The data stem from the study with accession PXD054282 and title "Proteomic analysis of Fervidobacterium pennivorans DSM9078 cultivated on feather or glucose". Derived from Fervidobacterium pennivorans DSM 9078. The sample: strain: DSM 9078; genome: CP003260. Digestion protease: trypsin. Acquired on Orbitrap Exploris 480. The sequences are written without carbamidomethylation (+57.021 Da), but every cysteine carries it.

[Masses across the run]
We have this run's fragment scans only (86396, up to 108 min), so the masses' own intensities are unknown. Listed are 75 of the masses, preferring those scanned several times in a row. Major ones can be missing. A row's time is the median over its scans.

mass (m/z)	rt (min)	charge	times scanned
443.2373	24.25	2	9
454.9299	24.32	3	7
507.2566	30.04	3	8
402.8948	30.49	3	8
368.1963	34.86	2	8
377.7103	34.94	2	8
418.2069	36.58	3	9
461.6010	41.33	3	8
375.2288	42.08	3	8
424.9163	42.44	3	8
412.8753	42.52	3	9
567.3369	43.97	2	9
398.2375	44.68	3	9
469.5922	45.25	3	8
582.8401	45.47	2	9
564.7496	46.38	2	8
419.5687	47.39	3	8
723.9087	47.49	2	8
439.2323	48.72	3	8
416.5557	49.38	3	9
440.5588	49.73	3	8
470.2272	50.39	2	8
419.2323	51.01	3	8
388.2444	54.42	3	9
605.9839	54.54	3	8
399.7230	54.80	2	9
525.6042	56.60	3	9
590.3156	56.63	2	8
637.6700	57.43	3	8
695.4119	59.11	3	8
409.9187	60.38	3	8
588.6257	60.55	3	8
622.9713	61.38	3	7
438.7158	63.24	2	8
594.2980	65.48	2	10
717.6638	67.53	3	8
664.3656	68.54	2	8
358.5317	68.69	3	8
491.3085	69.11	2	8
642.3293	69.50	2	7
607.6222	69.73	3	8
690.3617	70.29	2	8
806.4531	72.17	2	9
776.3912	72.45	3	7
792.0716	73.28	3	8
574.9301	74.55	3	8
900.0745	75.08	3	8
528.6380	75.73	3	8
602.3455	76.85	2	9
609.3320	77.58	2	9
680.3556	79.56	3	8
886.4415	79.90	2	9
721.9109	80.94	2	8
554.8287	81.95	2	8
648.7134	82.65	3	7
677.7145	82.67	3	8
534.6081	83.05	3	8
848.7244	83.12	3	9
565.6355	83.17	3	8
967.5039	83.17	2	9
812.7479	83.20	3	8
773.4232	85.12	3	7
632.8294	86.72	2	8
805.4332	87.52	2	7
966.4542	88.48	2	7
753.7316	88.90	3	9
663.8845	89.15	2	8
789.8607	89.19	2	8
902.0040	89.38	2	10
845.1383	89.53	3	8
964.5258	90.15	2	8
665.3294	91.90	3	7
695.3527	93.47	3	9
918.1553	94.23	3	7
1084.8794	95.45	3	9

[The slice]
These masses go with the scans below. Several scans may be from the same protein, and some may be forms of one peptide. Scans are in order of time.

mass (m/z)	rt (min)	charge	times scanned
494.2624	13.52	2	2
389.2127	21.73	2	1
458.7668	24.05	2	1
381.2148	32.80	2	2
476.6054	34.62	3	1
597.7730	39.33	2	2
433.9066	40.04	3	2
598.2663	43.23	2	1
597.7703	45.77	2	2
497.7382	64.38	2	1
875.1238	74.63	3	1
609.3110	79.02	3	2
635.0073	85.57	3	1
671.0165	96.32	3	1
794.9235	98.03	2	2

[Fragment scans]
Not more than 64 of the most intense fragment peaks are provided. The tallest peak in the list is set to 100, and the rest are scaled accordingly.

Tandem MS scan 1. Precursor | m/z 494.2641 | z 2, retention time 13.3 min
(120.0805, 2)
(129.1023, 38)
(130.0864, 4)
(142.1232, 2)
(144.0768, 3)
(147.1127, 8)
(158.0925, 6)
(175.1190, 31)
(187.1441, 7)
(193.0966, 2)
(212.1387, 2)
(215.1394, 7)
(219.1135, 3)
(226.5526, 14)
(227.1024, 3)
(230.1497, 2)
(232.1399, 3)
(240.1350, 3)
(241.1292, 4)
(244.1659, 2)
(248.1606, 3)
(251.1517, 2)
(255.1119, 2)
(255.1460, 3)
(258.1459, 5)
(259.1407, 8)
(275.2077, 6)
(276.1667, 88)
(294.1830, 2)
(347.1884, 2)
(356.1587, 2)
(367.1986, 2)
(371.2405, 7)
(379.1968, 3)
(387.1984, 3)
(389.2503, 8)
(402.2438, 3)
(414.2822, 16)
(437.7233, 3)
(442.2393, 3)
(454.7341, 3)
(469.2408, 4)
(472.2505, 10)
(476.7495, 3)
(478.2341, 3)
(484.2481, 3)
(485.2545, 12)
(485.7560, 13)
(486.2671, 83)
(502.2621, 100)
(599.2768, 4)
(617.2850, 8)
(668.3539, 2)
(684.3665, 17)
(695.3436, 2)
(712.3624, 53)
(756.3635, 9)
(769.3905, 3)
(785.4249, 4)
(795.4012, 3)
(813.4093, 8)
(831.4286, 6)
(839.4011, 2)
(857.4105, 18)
Putative peptide: LTRDPETR [0.99]
Protein: Single-stranded DNA-binding protein (Ferpe_0231, H9UA37)
Peak identities:
502.2621  y4
276.1667  y2
486.2671  b4
712.3624  b6
175.1190  y1
857.4105  y7-NH3
684.3665  a6
485.7560  precursor-NH3++
485.2545  precursor-H2O++
756.3635  y6-NH3
259.1407  y2-NH3
617.2850  y5
813.4093  b7
187.1441  a2
371.2405  b3
215.1394  b2
158.0925  y1-NH3
599.2768  y5-H2O
469.2408  b4-NH3
437.7233  y7++
227.1024  PE internal
484.2481  y4-H2O
387.1984  y6++
795.4012  b7-H2O

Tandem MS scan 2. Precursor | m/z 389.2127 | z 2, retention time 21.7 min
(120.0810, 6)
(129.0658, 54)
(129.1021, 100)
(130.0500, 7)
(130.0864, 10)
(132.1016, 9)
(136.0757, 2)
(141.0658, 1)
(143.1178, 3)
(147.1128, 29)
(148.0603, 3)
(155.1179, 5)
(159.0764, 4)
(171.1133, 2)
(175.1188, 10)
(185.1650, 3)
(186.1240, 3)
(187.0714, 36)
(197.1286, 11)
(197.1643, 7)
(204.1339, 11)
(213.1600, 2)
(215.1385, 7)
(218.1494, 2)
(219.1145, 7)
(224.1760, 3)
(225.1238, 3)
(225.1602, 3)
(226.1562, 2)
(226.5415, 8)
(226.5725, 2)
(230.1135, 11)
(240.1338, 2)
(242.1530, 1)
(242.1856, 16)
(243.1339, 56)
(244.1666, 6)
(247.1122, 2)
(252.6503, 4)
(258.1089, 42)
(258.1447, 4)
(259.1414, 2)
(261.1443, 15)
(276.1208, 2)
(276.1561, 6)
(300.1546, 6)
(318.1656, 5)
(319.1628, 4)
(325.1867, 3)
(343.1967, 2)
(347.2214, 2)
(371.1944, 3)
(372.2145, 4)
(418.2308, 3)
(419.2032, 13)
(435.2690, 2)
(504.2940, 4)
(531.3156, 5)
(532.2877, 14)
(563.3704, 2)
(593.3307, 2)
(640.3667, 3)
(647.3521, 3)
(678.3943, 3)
Putative peptide: M[+15.9949]VLVDGK [0.90]
Protein: Single-stranded DNA-binding protein (Ferpe_0231, H9UA37)
Peak identities:
129.1021  y1-H2O
147.1128  y1
204.1339  y2
130.0864  y1-NH3
219.1145  a2
531.3156  y5
319.1628  y3
418.2308  y4
186.1240  y2-H2O
247.1122  b2

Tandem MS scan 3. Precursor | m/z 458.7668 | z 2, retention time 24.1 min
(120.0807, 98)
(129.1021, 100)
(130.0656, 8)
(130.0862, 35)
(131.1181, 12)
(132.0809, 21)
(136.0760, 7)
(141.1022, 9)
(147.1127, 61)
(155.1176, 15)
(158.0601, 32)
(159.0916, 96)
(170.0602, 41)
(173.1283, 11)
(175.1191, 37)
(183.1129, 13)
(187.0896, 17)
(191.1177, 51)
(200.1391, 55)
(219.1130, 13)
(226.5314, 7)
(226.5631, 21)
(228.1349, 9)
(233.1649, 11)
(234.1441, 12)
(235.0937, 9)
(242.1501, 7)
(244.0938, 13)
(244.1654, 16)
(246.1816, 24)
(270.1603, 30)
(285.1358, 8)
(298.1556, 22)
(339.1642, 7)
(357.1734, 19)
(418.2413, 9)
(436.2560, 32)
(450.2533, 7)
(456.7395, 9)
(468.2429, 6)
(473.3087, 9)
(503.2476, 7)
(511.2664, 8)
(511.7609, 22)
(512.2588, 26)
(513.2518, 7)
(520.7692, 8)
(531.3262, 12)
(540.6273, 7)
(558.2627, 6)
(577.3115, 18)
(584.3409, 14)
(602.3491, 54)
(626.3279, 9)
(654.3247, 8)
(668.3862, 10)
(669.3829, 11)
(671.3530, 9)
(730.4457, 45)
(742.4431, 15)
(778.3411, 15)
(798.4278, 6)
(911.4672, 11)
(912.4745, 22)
Putative peptide: WKENIVK [0.99]
Protein: Spermidine/putrescine-binding periplasmic protein (Ferpe_1698, H9UE12)
Peak identities:
129.1021  y1-H2O
159.0916  Imm-W
147.1127  y1
602.3491  y5
730.4457  y6
130.0862  y1-NH3
246.1816  y2
298.1556  b2-NH3
584.3409  y5-H2O
671.3530  b5
473.3087  y4
654.3247  b5-NH3
450.2533  precursor-NH3++
558.2627  b4
Likely co-fragmented peptide: AFLQNEHLKDR, 3+, precursor 457.58. Ions: y1 175.1191, b2 219.1130, y3 418.2413, y4 531.3262, y5 668.3862, y7 911.4672

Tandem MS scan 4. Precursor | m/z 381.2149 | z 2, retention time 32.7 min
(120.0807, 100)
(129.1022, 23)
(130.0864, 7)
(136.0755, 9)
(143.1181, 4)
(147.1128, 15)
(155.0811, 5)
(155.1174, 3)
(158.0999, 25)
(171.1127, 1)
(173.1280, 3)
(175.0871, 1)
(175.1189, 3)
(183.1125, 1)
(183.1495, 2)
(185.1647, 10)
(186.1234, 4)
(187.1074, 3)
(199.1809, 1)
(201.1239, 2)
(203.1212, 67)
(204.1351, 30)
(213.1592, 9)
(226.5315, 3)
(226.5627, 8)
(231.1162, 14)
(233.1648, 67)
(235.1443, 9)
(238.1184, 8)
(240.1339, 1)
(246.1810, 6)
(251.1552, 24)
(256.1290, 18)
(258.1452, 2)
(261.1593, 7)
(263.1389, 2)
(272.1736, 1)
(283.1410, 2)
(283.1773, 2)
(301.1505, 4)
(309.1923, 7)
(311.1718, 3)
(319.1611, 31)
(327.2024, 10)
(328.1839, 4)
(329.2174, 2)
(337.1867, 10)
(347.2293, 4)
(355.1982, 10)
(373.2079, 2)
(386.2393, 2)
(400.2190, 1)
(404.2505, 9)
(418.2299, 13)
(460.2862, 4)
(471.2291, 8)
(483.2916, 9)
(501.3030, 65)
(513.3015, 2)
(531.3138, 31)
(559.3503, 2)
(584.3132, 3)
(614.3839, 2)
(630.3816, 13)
Compared with scan 2, the neutral mass is about 16.00 Da lighter. Shared peaks include that scan's y1, y2, y3, y4 and y5. Shifted by that mass: scan 2's b2 to 231.1162.
Putative peptide: MVLVDGK [0.99]
Protein: Single-stranded DNA-binding protein (Ferpe_0231, H9UA37)
Peak identities:
203.1212  a2
531.3138  y5
319.1611  y3
204.1351  y2
129.1022  y1-H2O
147.1128  y1
231.1162  b2
630.3816  y6
418.2299  y4
130.0864  y1-NH3
301.1505  y3-H2O
186.1234  y2-H2O
328.1839  LVD internal
187.1074  y2-NH3
513.3015  y5-H2O
400.2190  y4-H2O
Likely co-fragmented peptide: FLPGTVK, 2+, precursor 381.23. Ions: y2 246.1810, b2 261.1593, y3 347.2293, y4 404.2505, y5 501.3030, y6 614.3839

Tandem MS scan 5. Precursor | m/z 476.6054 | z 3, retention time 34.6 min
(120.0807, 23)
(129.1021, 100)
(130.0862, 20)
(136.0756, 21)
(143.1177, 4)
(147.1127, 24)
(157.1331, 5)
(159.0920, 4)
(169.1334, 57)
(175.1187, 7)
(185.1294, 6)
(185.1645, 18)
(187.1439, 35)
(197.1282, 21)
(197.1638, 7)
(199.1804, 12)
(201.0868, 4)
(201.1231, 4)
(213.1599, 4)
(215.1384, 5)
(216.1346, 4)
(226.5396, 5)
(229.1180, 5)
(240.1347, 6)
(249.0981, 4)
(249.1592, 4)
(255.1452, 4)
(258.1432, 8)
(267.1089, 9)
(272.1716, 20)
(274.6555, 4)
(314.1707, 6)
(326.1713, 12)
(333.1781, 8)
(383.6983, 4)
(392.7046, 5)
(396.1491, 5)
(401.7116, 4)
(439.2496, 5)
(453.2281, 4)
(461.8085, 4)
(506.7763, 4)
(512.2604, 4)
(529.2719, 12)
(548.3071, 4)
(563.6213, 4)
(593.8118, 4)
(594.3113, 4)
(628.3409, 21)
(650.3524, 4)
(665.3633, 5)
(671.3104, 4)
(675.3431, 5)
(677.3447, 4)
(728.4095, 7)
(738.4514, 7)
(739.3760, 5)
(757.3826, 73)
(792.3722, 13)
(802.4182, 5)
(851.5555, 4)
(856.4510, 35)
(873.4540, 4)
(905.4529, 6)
Putative peptide: KLAELAHNYLQK [0.99]
Protein: Single-stranded DNA-binding protein (Ferpe_0231, H9UA37)
Peak identities:
129.1021  y1-H2O
147.1127  y1
136.0756  Imm-Y
130.0862  y1-NH3
258.1432  y2-NH3
333.1781  y5++
802.4182  y6
439.2496  b8++
665.3633  y5
650.3524  y11++
512.2604  b9-NH3++
594.3113  y10++ 13C
873.4540  y7
593.8118  y10++
401.7116  y6++

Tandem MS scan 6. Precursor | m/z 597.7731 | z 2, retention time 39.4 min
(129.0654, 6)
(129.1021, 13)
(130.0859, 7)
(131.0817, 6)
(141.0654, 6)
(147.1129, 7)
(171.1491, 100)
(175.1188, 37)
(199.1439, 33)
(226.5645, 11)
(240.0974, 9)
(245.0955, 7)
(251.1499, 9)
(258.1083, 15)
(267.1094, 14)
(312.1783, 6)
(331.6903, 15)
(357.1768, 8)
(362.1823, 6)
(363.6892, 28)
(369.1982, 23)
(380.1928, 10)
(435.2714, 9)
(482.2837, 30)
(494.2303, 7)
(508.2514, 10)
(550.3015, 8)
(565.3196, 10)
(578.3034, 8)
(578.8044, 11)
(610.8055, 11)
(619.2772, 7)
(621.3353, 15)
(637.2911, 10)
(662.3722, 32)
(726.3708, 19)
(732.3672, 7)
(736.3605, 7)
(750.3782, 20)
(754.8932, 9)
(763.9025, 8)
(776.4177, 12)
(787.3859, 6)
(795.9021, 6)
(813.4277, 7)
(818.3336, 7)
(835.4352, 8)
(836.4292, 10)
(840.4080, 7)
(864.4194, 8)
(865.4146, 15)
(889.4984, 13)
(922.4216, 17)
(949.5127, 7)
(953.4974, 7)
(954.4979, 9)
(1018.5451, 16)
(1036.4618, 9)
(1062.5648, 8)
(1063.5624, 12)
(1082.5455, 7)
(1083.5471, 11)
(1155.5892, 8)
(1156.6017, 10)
Putative peptide: GTNGDEADFIR [0.99]
Protein: Single-stranded DNA-binding protein (Ferpe_0231, H9UA37)
Peak identities:
175.1188  y1
750.3782  y6
922.4216  y8
865.4146  y7
621.3353  y5
1036.4618  y9
435.2714  y3
550.3015  y4
732.3672  y6-H2O
141.0654  b2-H2O
131.0817  a2
Likely co-fragmented peptide: VVEQLHELNPM[+15.9949]LGHR, 3+, precursor 596.64. Ions: b2 199.1439, y2 312.1783, y3 369.1982, y4 482.2837, y6 726.3708, b7 835.4352, y8 953.4974, b9 1062.5648, y9 1082.5455

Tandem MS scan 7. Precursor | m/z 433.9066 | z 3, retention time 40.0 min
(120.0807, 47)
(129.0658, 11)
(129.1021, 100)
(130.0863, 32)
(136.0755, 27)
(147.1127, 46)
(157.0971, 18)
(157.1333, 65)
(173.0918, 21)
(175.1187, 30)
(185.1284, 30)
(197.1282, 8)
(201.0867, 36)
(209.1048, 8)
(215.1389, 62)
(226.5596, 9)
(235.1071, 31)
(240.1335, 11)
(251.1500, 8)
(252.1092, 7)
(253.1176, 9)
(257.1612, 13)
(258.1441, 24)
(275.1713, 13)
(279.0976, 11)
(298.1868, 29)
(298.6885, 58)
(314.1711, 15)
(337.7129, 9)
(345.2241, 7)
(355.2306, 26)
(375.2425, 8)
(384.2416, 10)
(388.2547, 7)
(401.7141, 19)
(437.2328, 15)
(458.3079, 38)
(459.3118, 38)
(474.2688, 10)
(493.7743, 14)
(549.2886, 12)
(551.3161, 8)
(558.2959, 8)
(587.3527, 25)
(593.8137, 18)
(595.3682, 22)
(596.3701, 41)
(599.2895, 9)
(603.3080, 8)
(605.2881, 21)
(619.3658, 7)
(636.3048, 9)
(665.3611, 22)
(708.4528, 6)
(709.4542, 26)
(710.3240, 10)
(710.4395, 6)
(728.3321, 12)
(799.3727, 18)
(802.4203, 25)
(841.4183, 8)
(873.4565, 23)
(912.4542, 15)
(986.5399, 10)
Relative to scan 5, the neutral mass is about 128.10 Da lighter. Shared peaks include scan 5's y1, y5, y6, y6++, y7 and y10++.
Putative peptide: LAELAHNYLQK [0.99]
Protein: Single-stranded DNA-binding protein (Ferpe_0231, H9UA37)
Peak identities:
129.1021  y1-H2O
157.1333  a2
147.1127  y1
130.0863  y1-NH3
185.1284  b2
136.0755  Imm-Y
802.4203  y6
258.1441  y2-NH3
873.4565  y7
665.3611  y5
401.7141  y6++
593.8137  y10++
912.4542  b8
437.2328  y7++
314.1711  b3
493.7743  y8++
257.1612  y2-H2O
275.1713  y2
549.2886  y9-H2O++
986.5399  y8
551.3161  y4
558.2959  y9++
388.2547  y3

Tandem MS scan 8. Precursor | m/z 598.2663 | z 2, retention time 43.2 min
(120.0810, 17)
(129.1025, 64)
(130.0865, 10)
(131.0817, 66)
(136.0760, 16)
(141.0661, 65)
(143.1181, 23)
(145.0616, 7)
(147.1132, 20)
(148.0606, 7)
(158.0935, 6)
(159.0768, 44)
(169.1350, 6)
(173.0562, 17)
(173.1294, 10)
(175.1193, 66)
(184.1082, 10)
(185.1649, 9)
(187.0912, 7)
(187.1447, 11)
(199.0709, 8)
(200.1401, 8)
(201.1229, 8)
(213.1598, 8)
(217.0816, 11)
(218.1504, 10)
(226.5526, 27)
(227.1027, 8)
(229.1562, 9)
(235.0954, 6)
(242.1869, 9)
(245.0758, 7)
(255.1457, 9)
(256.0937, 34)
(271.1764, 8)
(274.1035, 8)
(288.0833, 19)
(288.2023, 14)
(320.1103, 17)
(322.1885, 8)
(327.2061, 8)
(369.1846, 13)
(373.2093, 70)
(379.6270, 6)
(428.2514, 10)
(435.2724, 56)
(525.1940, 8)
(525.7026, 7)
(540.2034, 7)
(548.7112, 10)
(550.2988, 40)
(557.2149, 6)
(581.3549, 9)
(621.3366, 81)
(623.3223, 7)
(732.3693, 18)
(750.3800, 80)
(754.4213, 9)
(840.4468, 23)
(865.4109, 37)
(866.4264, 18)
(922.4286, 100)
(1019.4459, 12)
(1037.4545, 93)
Against scan 6, the neutral mass is about 0.99 Da heavier. Shared peaks include scan 6's y1, y3, y4, y5, y6, y7 and y8. Shifted by that mass: scan 6's y9 to 1037.4545.
Putative peptide: GTN[+0.9840]GDEADFIR [0.99]
Protein: Single-stranded DNA-binding protein (Ferpe_0231, H9UA37)
Peak identities:
922.4286  y8
1037.4545  y9
621.3366  y5
750.3800  y6
175.1193  y1
131.0817  a2
141.0661  b2-H2O
435.2724  y3
159.0768  b2
550.2988  y4
865.4109  y7
256.0937  b3-H2O
288.0833  N[+0.9840]GD internal
732.3693  y6-H2O
173.0562  N[+0.9840]G internal
120.0810  Imm-F
288.2023  y2
1019.4459  y9-H2O
217.0816  TN[+0.9840] internal
274.1035  b3
199.0709  TN[+0.9840]-H2O internal
271.1764  y2-NH3
145.0616  N[+0.9840]G-CO internal
245.0758  DE internal
158.0935  y1-NH3

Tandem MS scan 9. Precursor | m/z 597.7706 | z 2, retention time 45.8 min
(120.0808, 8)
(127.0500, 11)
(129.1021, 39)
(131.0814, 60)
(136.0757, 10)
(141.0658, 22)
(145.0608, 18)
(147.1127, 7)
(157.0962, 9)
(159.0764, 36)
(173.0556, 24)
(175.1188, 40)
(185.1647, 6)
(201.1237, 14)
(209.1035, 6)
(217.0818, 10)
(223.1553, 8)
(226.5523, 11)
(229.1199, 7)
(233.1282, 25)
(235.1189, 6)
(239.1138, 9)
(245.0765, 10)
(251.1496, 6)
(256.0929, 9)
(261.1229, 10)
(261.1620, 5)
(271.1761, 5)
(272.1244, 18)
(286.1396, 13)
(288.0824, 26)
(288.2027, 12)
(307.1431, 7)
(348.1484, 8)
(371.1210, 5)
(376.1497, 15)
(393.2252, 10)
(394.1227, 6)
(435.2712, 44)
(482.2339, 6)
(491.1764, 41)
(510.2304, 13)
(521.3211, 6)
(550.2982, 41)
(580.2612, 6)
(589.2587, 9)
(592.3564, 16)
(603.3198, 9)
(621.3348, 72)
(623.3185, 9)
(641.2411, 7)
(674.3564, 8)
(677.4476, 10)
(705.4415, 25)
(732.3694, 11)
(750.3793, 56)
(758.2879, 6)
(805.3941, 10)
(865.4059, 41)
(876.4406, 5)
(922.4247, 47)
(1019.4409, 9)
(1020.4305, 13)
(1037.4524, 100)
The same precursor as scan 6, but 6 min later. Shared peaks include scan 6's y1, y3, y4, y5, y6, y7 and y8.
Putative peptide: GTNGDEADFIR [0.99]
Protein: Single-stranded DNA-binding protein (Ferpe_0231, H9UA37)
Peak identities:
621.3348  y5
131.0814  a2
750.3793  y6
922.4247  y8
435.2712  y3
865.4059  y7
550.2982  y4
175.1188  y1
159.0764  b2
173.0556  GD internal
141.0658  b2-H2O
145.0608  GD-CO internal
510.2304  y9-NH3++
1020.4305  b10
288.2027  y2
732.3694  y6-H2O
245.0765  DE internal
217.0818  DE-CO internal
1019.4409  y9-NH3
589.2587  precursor-NH3++
256.0929  b3-NH3
603.3198  y5-H2O
120.0808  Imm-F
271.1761  y2-NH3
261.1620  FI internal

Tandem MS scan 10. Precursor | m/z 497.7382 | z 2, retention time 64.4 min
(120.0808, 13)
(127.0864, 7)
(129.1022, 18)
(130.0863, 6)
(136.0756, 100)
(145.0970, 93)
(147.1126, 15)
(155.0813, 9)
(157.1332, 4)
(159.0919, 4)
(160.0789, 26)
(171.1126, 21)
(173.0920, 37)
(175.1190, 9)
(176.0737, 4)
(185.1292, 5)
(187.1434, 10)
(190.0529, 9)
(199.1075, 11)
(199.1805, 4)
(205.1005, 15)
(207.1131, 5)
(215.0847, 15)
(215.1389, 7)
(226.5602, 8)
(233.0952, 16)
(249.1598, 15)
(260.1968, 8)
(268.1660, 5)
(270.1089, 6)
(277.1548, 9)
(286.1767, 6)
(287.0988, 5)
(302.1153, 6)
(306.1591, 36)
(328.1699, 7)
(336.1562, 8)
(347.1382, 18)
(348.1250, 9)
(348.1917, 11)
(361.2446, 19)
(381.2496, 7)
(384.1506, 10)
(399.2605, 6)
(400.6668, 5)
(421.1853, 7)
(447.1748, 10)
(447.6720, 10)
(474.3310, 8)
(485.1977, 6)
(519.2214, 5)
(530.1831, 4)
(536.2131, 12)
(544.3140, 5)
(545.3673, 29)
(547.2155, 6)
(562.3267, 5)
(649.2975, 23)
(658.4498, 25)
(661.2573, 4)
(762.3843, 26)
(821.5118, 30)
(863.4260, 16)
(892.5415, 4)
Putative peptide: MTLLDDMR [0.99]
Protein: Spermidine/putrescine-binding periplasmic protein (Ferpe_1698, H9UE12)
Peak identities:
306.1591  y2
762.3843  y6
649.2975  y5
233.0952  b2
863.4260  y7
215.0847  b2-H2O
205.1005  a2
536.2131  y4
175.1190  y1
421.1853  y3
328.1699  b3-H2O
Likely co-fragmented peptide: TAYLAITLK, 2+, precursor 497.30. Ions: y1 147.1126, b2 173.0920, y2 260.1968, b3 336.1562, y3 361.2446, y4 474.3310, y5 545.3673, y6 658.4498, y7 821.5118

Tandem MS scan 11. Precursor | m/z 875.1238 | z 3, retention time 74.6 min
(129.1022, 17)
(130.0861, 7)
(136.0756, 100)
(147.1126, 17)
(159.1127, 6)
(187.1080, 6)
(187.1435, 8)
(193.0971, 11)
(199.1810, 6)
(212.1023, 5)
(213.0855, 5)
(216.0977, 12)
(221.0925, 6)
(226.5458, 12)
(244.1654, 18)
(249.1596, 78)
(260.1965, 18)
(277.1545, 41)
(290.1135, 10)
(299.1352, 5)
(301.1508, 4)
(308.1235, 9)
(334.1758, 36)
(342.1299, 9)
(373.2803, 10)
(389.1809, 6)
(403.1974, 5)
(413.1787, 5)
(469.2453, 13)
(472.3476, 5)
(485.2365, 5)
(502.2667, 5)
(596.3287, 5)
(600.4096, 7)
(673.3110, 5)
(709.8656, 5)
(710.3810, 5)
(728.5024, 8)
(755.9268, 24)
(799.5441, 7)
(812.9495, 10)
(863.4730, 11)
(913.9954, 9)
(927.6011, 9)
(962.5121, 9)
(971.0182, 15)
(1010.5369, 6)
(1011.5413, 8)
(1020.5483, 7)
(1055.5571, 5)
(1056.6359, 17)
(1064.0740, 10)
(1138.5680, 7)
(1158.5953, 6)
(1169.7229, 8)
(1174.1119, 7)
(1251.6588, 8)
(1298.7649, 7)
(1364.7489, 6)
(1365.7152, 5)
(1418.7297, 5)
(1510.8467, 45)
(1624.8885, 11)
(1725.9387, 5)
Putative peptide: YLGYSVNTTNPDEIEQAKQVILK [0.99]
Protein: Spermidine/putrescine-binding periplasmic protein (Ferpe_1698, H9UE12)
Peak identities:
136.0756  Imm-Y
249.1596  a2
1510.8467  y13
277.1545  b2
334.1758  b3
755.9268  y13++
260.1965  y2
129.1022  y1-H2O
1056.6359  y9
147.1126  y1
971.0182  y17++
216.0977  NT internal
193.0971  GY-CO internal
1624.8885  y14
863.4730  y15++
373.2803  y3
812.9495  y14++
290.1135  GYS-H2O internal
1064.0740  y19++
962.5121  y17-NH3++
913.9954  y16++
308.1235  GYS internal
927.6011  y8
342.1299  PDE internal
1011.5413  y18-H2O++
187.1435  y3++
1169.7229  y10
728.5024  y6
130.0861  y1-NH3
1298.7649  y11
1020.5483  y18++
799.5441  y7
1174.1119  y21++
600.4096  y5
159.1127  SV-CO internal
221.0925  GY internal
187.1080  SV internal
212.1023  NP internal
1055.5571  y19-NH3++
472.3476  y4
213.0855  PD internal
1725.9387  y15
301.1508  SVN internal

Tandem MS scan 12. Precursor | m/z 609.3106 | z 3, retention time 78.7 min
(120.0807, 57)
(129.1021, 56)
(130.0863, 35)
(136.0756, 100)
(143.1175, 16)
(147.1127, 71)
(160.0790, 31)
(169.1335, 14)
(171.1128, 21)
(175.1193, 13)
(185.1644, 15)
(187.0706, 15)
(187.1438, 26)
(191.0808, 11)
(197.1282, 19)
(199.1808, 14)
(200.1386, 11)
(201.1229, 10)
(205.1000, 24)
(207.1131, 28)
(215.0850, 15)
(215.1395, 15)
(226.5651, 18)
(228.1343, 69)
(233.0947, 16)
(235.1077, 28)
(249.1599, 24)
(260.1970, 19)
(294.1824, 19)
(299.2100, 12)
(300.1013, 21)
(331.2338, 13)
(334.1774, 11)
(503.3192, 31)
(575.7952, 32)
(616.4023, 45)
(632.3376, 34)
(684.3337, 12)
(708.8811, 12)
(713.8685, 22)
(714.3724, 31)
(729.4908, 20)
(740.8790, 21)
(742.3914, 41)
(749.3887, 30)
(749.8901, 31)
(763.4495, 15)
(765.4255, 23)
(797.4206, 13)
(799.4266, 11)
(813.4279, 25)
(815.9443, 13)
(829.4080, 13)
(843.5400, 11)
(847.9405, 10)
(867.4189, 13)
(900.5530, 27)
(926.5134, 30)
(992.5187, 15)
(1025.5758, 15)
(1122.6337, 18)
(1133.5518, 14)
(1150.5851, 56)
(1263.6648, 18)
Putative peptide: MTLLDDM[+15.9949]REVFGAALK [0.90]
Protein: Spermidine/putrescine-binding periplasmic protein (Ferpe_1698, H9UE12)
Peak identities:
147.1127  y1
120.0807  Imm-F
129.1021  y1-H2O
130.0863  y1-NH3
205.1000  a2
740.8790  y13++
260.1970  y2
233.0947  b2
215.0850  b2-H2O
797.4206  y14++
331.2338  y3
815.9443  y15-CH4SO++
708.8811  y13-CH4SO++
847.9405  y15++
Likely co-fragmented peptide: GGLVAYLGTNDLREAFK, 3+, precursor 608.66. Ions: b3 228.1343, y2 294.1824, y6 763.4495, y8 992.5187, y10 1150.5851, y11 1263.6648

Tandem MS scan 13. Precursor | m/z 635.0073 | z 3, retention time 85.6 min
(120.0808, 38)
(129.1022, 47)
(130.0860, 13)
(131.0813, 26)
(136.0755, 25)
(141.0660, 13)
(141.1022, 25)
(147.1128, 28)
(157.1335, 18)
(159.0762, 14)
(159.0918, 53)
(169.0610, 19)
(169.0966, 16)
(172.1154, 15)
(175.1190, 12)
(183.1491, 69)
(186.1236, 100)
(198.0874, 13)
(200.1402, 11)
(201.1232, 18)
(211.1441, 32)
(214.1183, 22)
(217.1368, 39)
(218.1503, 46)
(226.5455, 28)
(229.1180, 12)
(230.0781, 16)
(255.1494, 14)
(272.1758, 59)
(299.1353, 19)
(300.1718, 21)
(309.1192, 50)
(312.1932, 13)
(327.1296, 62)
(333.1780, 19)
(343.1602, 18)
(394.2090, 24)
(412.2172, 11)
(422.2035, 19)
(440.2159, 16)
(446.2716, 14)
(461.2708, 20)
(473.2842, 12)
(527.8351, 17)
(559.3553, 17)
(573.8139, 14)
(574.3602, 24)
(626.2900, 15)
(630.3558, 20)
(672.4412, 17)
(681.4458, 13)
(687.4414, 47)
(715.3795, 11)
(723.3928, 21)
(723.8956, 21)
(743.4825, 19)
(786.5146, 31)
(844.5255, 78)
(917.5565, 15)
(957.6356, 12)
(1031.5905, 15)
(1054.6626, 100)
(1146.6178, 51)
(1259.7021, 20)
Putative peptide: EGGTLWIDNMVILKDAK [0.99]
Protein: Spermidine/putrescine-binding periplasmic protein (Ferpe_1698, H9UE12)
Peak identities:
327.1296  b4-H2O
159.0918  Imm-W
1146.6178  y10
129.1022  y1-H2O
687.4414  y6
218.1503  y2
786.5146  y7
147.1128  y1
574.3602  y5
723.8956  y12++ 13C
723.3928  y12++
1259.7021  y11
461.2708  y4
630.3558  y11++
333.1780  y3
169.0610  b2-H2O
343.1602  IDN internal
201.1232  y2-NH3
440.2159  b5-H2O
626.2900  b6-H2O
1031.5905  y9
917.5565  y8
573.8139  y10++
159.0762  a2
130.0860  y1-NH3
200.1402  y2-H2O
Likely co-fragmented peptide: NVPITALILASR, 2+, precursor 634.39. Ions: y1 175.1190, b2 214.1183, y4 446.2716, y5 559.3553, y6 672.4412, y7 743.4825, y8 844.5255, y10 1054.6626

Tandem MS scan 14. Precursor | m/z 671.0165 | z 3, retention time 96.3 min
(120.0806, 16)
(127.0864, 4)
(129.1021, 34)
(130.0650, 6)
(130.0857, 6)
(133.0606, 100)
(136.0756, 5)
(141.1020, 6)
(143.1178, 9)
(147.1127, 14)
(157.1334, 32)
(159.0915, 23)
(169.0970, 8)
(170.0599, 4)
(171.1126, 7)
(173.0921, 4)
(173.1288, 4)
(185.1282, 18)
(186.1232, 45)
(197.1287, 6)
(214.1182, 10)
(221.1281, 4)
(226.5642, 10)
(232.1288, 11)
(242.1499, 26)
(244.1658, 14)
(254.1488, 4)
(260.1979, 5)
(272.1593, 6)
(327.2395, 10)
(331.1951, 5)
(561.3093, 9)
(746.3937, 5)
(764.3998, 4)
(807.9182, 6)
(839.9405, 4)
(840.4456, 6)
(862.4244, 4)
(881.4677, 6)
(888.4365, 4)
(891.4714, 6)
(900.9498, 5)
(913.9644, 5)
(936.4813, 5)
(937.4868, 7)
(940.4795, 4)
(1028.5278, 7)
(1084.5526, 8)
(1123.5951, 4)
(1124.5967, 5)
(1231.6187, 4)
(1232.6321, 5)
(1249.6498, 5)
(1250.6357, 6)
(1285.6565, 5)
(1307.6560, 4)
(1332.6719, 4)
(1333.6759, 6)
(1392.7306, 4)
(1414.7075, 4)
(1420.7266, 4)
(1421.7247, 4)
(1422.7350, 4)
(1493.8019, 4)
Putative peptide: GKM[+15.9949]TLLDDMREVFGAALK [0.90]
Protein: Spermidine/putrescine-binding periplasmic protein (Ferpe_1698, H9UE12)
Peak identities:
186.1232  b2
129.1021  y1-H2O
120.0806  Imm-F
147.1127  y1
561.3093  y10++
169.0970  b2-NH3
840.4456  y15++ 13C
130.0857  y1-NH3
260.1979  y2
839.9405  y15++
Likely co-fragmented peptide: NVWSIEGSLHFWNLSPK, 3+, precursor 672.01. Ions: b2 214.1182, y2 244.1658, y3 331.1951, y7 891.4714, y8 1028.5278, y12 1414.7075

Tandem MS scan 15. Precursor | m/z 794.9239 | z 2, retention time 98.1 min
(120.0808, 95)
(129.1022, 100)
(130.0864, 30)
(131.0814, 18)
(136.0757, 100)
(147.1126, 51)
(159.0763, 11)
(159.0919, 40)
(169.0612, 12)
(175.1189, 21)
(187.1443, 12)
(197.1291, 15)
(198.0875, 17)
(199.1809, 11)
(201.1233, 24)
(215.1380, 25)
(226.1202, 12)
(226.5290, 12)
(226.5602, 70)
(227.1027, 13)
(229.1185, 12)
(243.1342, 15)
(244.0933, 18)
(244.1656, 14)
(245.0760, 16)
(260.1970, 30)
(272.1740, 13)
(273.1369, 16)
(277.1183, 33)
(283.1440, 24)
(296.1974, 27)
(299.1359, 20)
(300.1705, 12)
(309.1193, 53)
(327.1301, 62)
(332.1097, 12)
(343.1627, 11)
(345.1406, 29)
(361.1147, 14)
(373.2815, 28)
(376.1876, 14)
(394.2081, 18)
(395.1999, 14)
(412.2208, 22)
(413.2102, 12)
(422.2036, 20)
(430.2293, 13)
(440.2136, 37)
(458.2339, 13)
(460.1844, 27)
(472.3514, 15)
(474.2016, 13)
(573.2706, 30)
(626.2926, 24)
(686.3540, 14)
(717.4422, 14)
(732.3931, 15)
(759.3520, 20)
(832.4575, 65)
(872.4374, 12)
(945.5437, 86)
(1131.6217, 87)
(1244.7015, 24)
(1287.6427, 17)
Relative to scan 13, this peptide measures about 314.17 Da lighter. The peaks in common include that scan's y1. Shifted by that mass: scan 13's y5 to 260.1970 (y2 here), y6 to 373.2815 (y3 here), y7 to 472.3514 (y4 here), y10 to 832.4575 (y7 here), y11 to 945.5437 (y8 here).
Putative peptide: EGGTLWIDNMVILK [0.99]
Protein: Spermidine/putrescine-binding periplasmic protein (Ferpe_1698, H9UE12)
Peak identities:
129.1022  y1-H2O
1131.6217  y9
945.5437  y8
832.4575  y7
327.1301  b4-H2O
147.1126  y1
159.0919  Imm-W
440.2136  b5-H2O
260.1970  y2
130.0864  y1-NH3
345.1406  b4
373.2815  y3
460.1844  DNMV internal
1244.7015  y10
626.2926  b6-H2O
244.0933  b3
472.3514  y4
361.1147  DNM internal
474.2016  IDNM internal
169.0612  b2-H2O
159.0763  a2
343.1627  IDN internal

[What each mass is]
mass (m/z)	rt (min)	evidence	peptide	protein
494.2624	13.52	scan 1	LTRDPETR	Single-stranded DNA-binding protein (H9UA37)
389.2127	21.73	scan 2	M[+15.9949]VLVDGK	Single-stranded DNA-binding protein (H9UA37)
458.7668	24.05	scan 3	WKENIVK	Spermidine/putrescine-binding periplasmic protein (H9UE12)
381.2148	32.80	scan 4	MVLVDGK	Single-stranded DNA-binding protein (H9UA37)
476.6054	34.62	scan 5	KLAELAHNYLQK	Single-stranded DNA-binding protein (H9UA37)
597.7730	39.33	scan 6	GTNGDEADFIR	Single-stranded DNA-binding protein (H9UA37)
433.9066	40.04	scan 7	LAELAHNYLQK	Single-stranded DNA-binding protein (H9UA37)
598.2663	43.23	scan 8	GTN[+0.9840]GDEADFIR	Single-stranded DNA-binding protein (H9UA37)
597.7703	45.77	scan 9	GTNGDEADFIR	Single-stranded DNA-binding protein (H9UA37)
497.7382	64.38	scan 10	MTLLDDMR	Spermidine/putrescine-binding periplasmic protein (H9UE12)
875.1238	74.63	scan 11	YLGYSVNTTNPDEIEQAKQVILK	Spermidine/putrescine-binding periplasmic protein (H9UE12)
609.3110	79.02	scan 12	MTLLDDM[+15.9949]REVFGAALK	Spermidine/putrescine-binding periplasmic protein (H9UE12)
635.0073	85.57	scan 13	EGGTLWIDNMVILKDAK	Spermidine/putrescine-binding periplasmic protein (H9UE12)
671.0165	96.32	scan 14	GKM[+15.9949]TLLDDMREVFGAALK	Spermidine/putrescine-binding periplasmic protein (H9UE12)
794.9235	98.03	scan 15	EGGTLWIDNMVILK	Spermidine/putrescine-binding periplasmic protein (H9UE12)

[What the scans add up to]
- Scans 1, 2, 4, 5, 6, 7, 8 and 9: 5 peptides of Single-stranded DNA-binding protein (Ferpe_0231, H9UA37). These scans cover residues 12-19, 37-47, 53-64 and 67-73 of its 136 residues.
- Scans 3, 10, 11, 12, 13, 14 and 15: 7 peptides of Spermidine/putrescine-binding periplasmic protein (Ferpe_1698, H9UE12). These scans cover residues 160-207 and 251-267 of its 341 residues.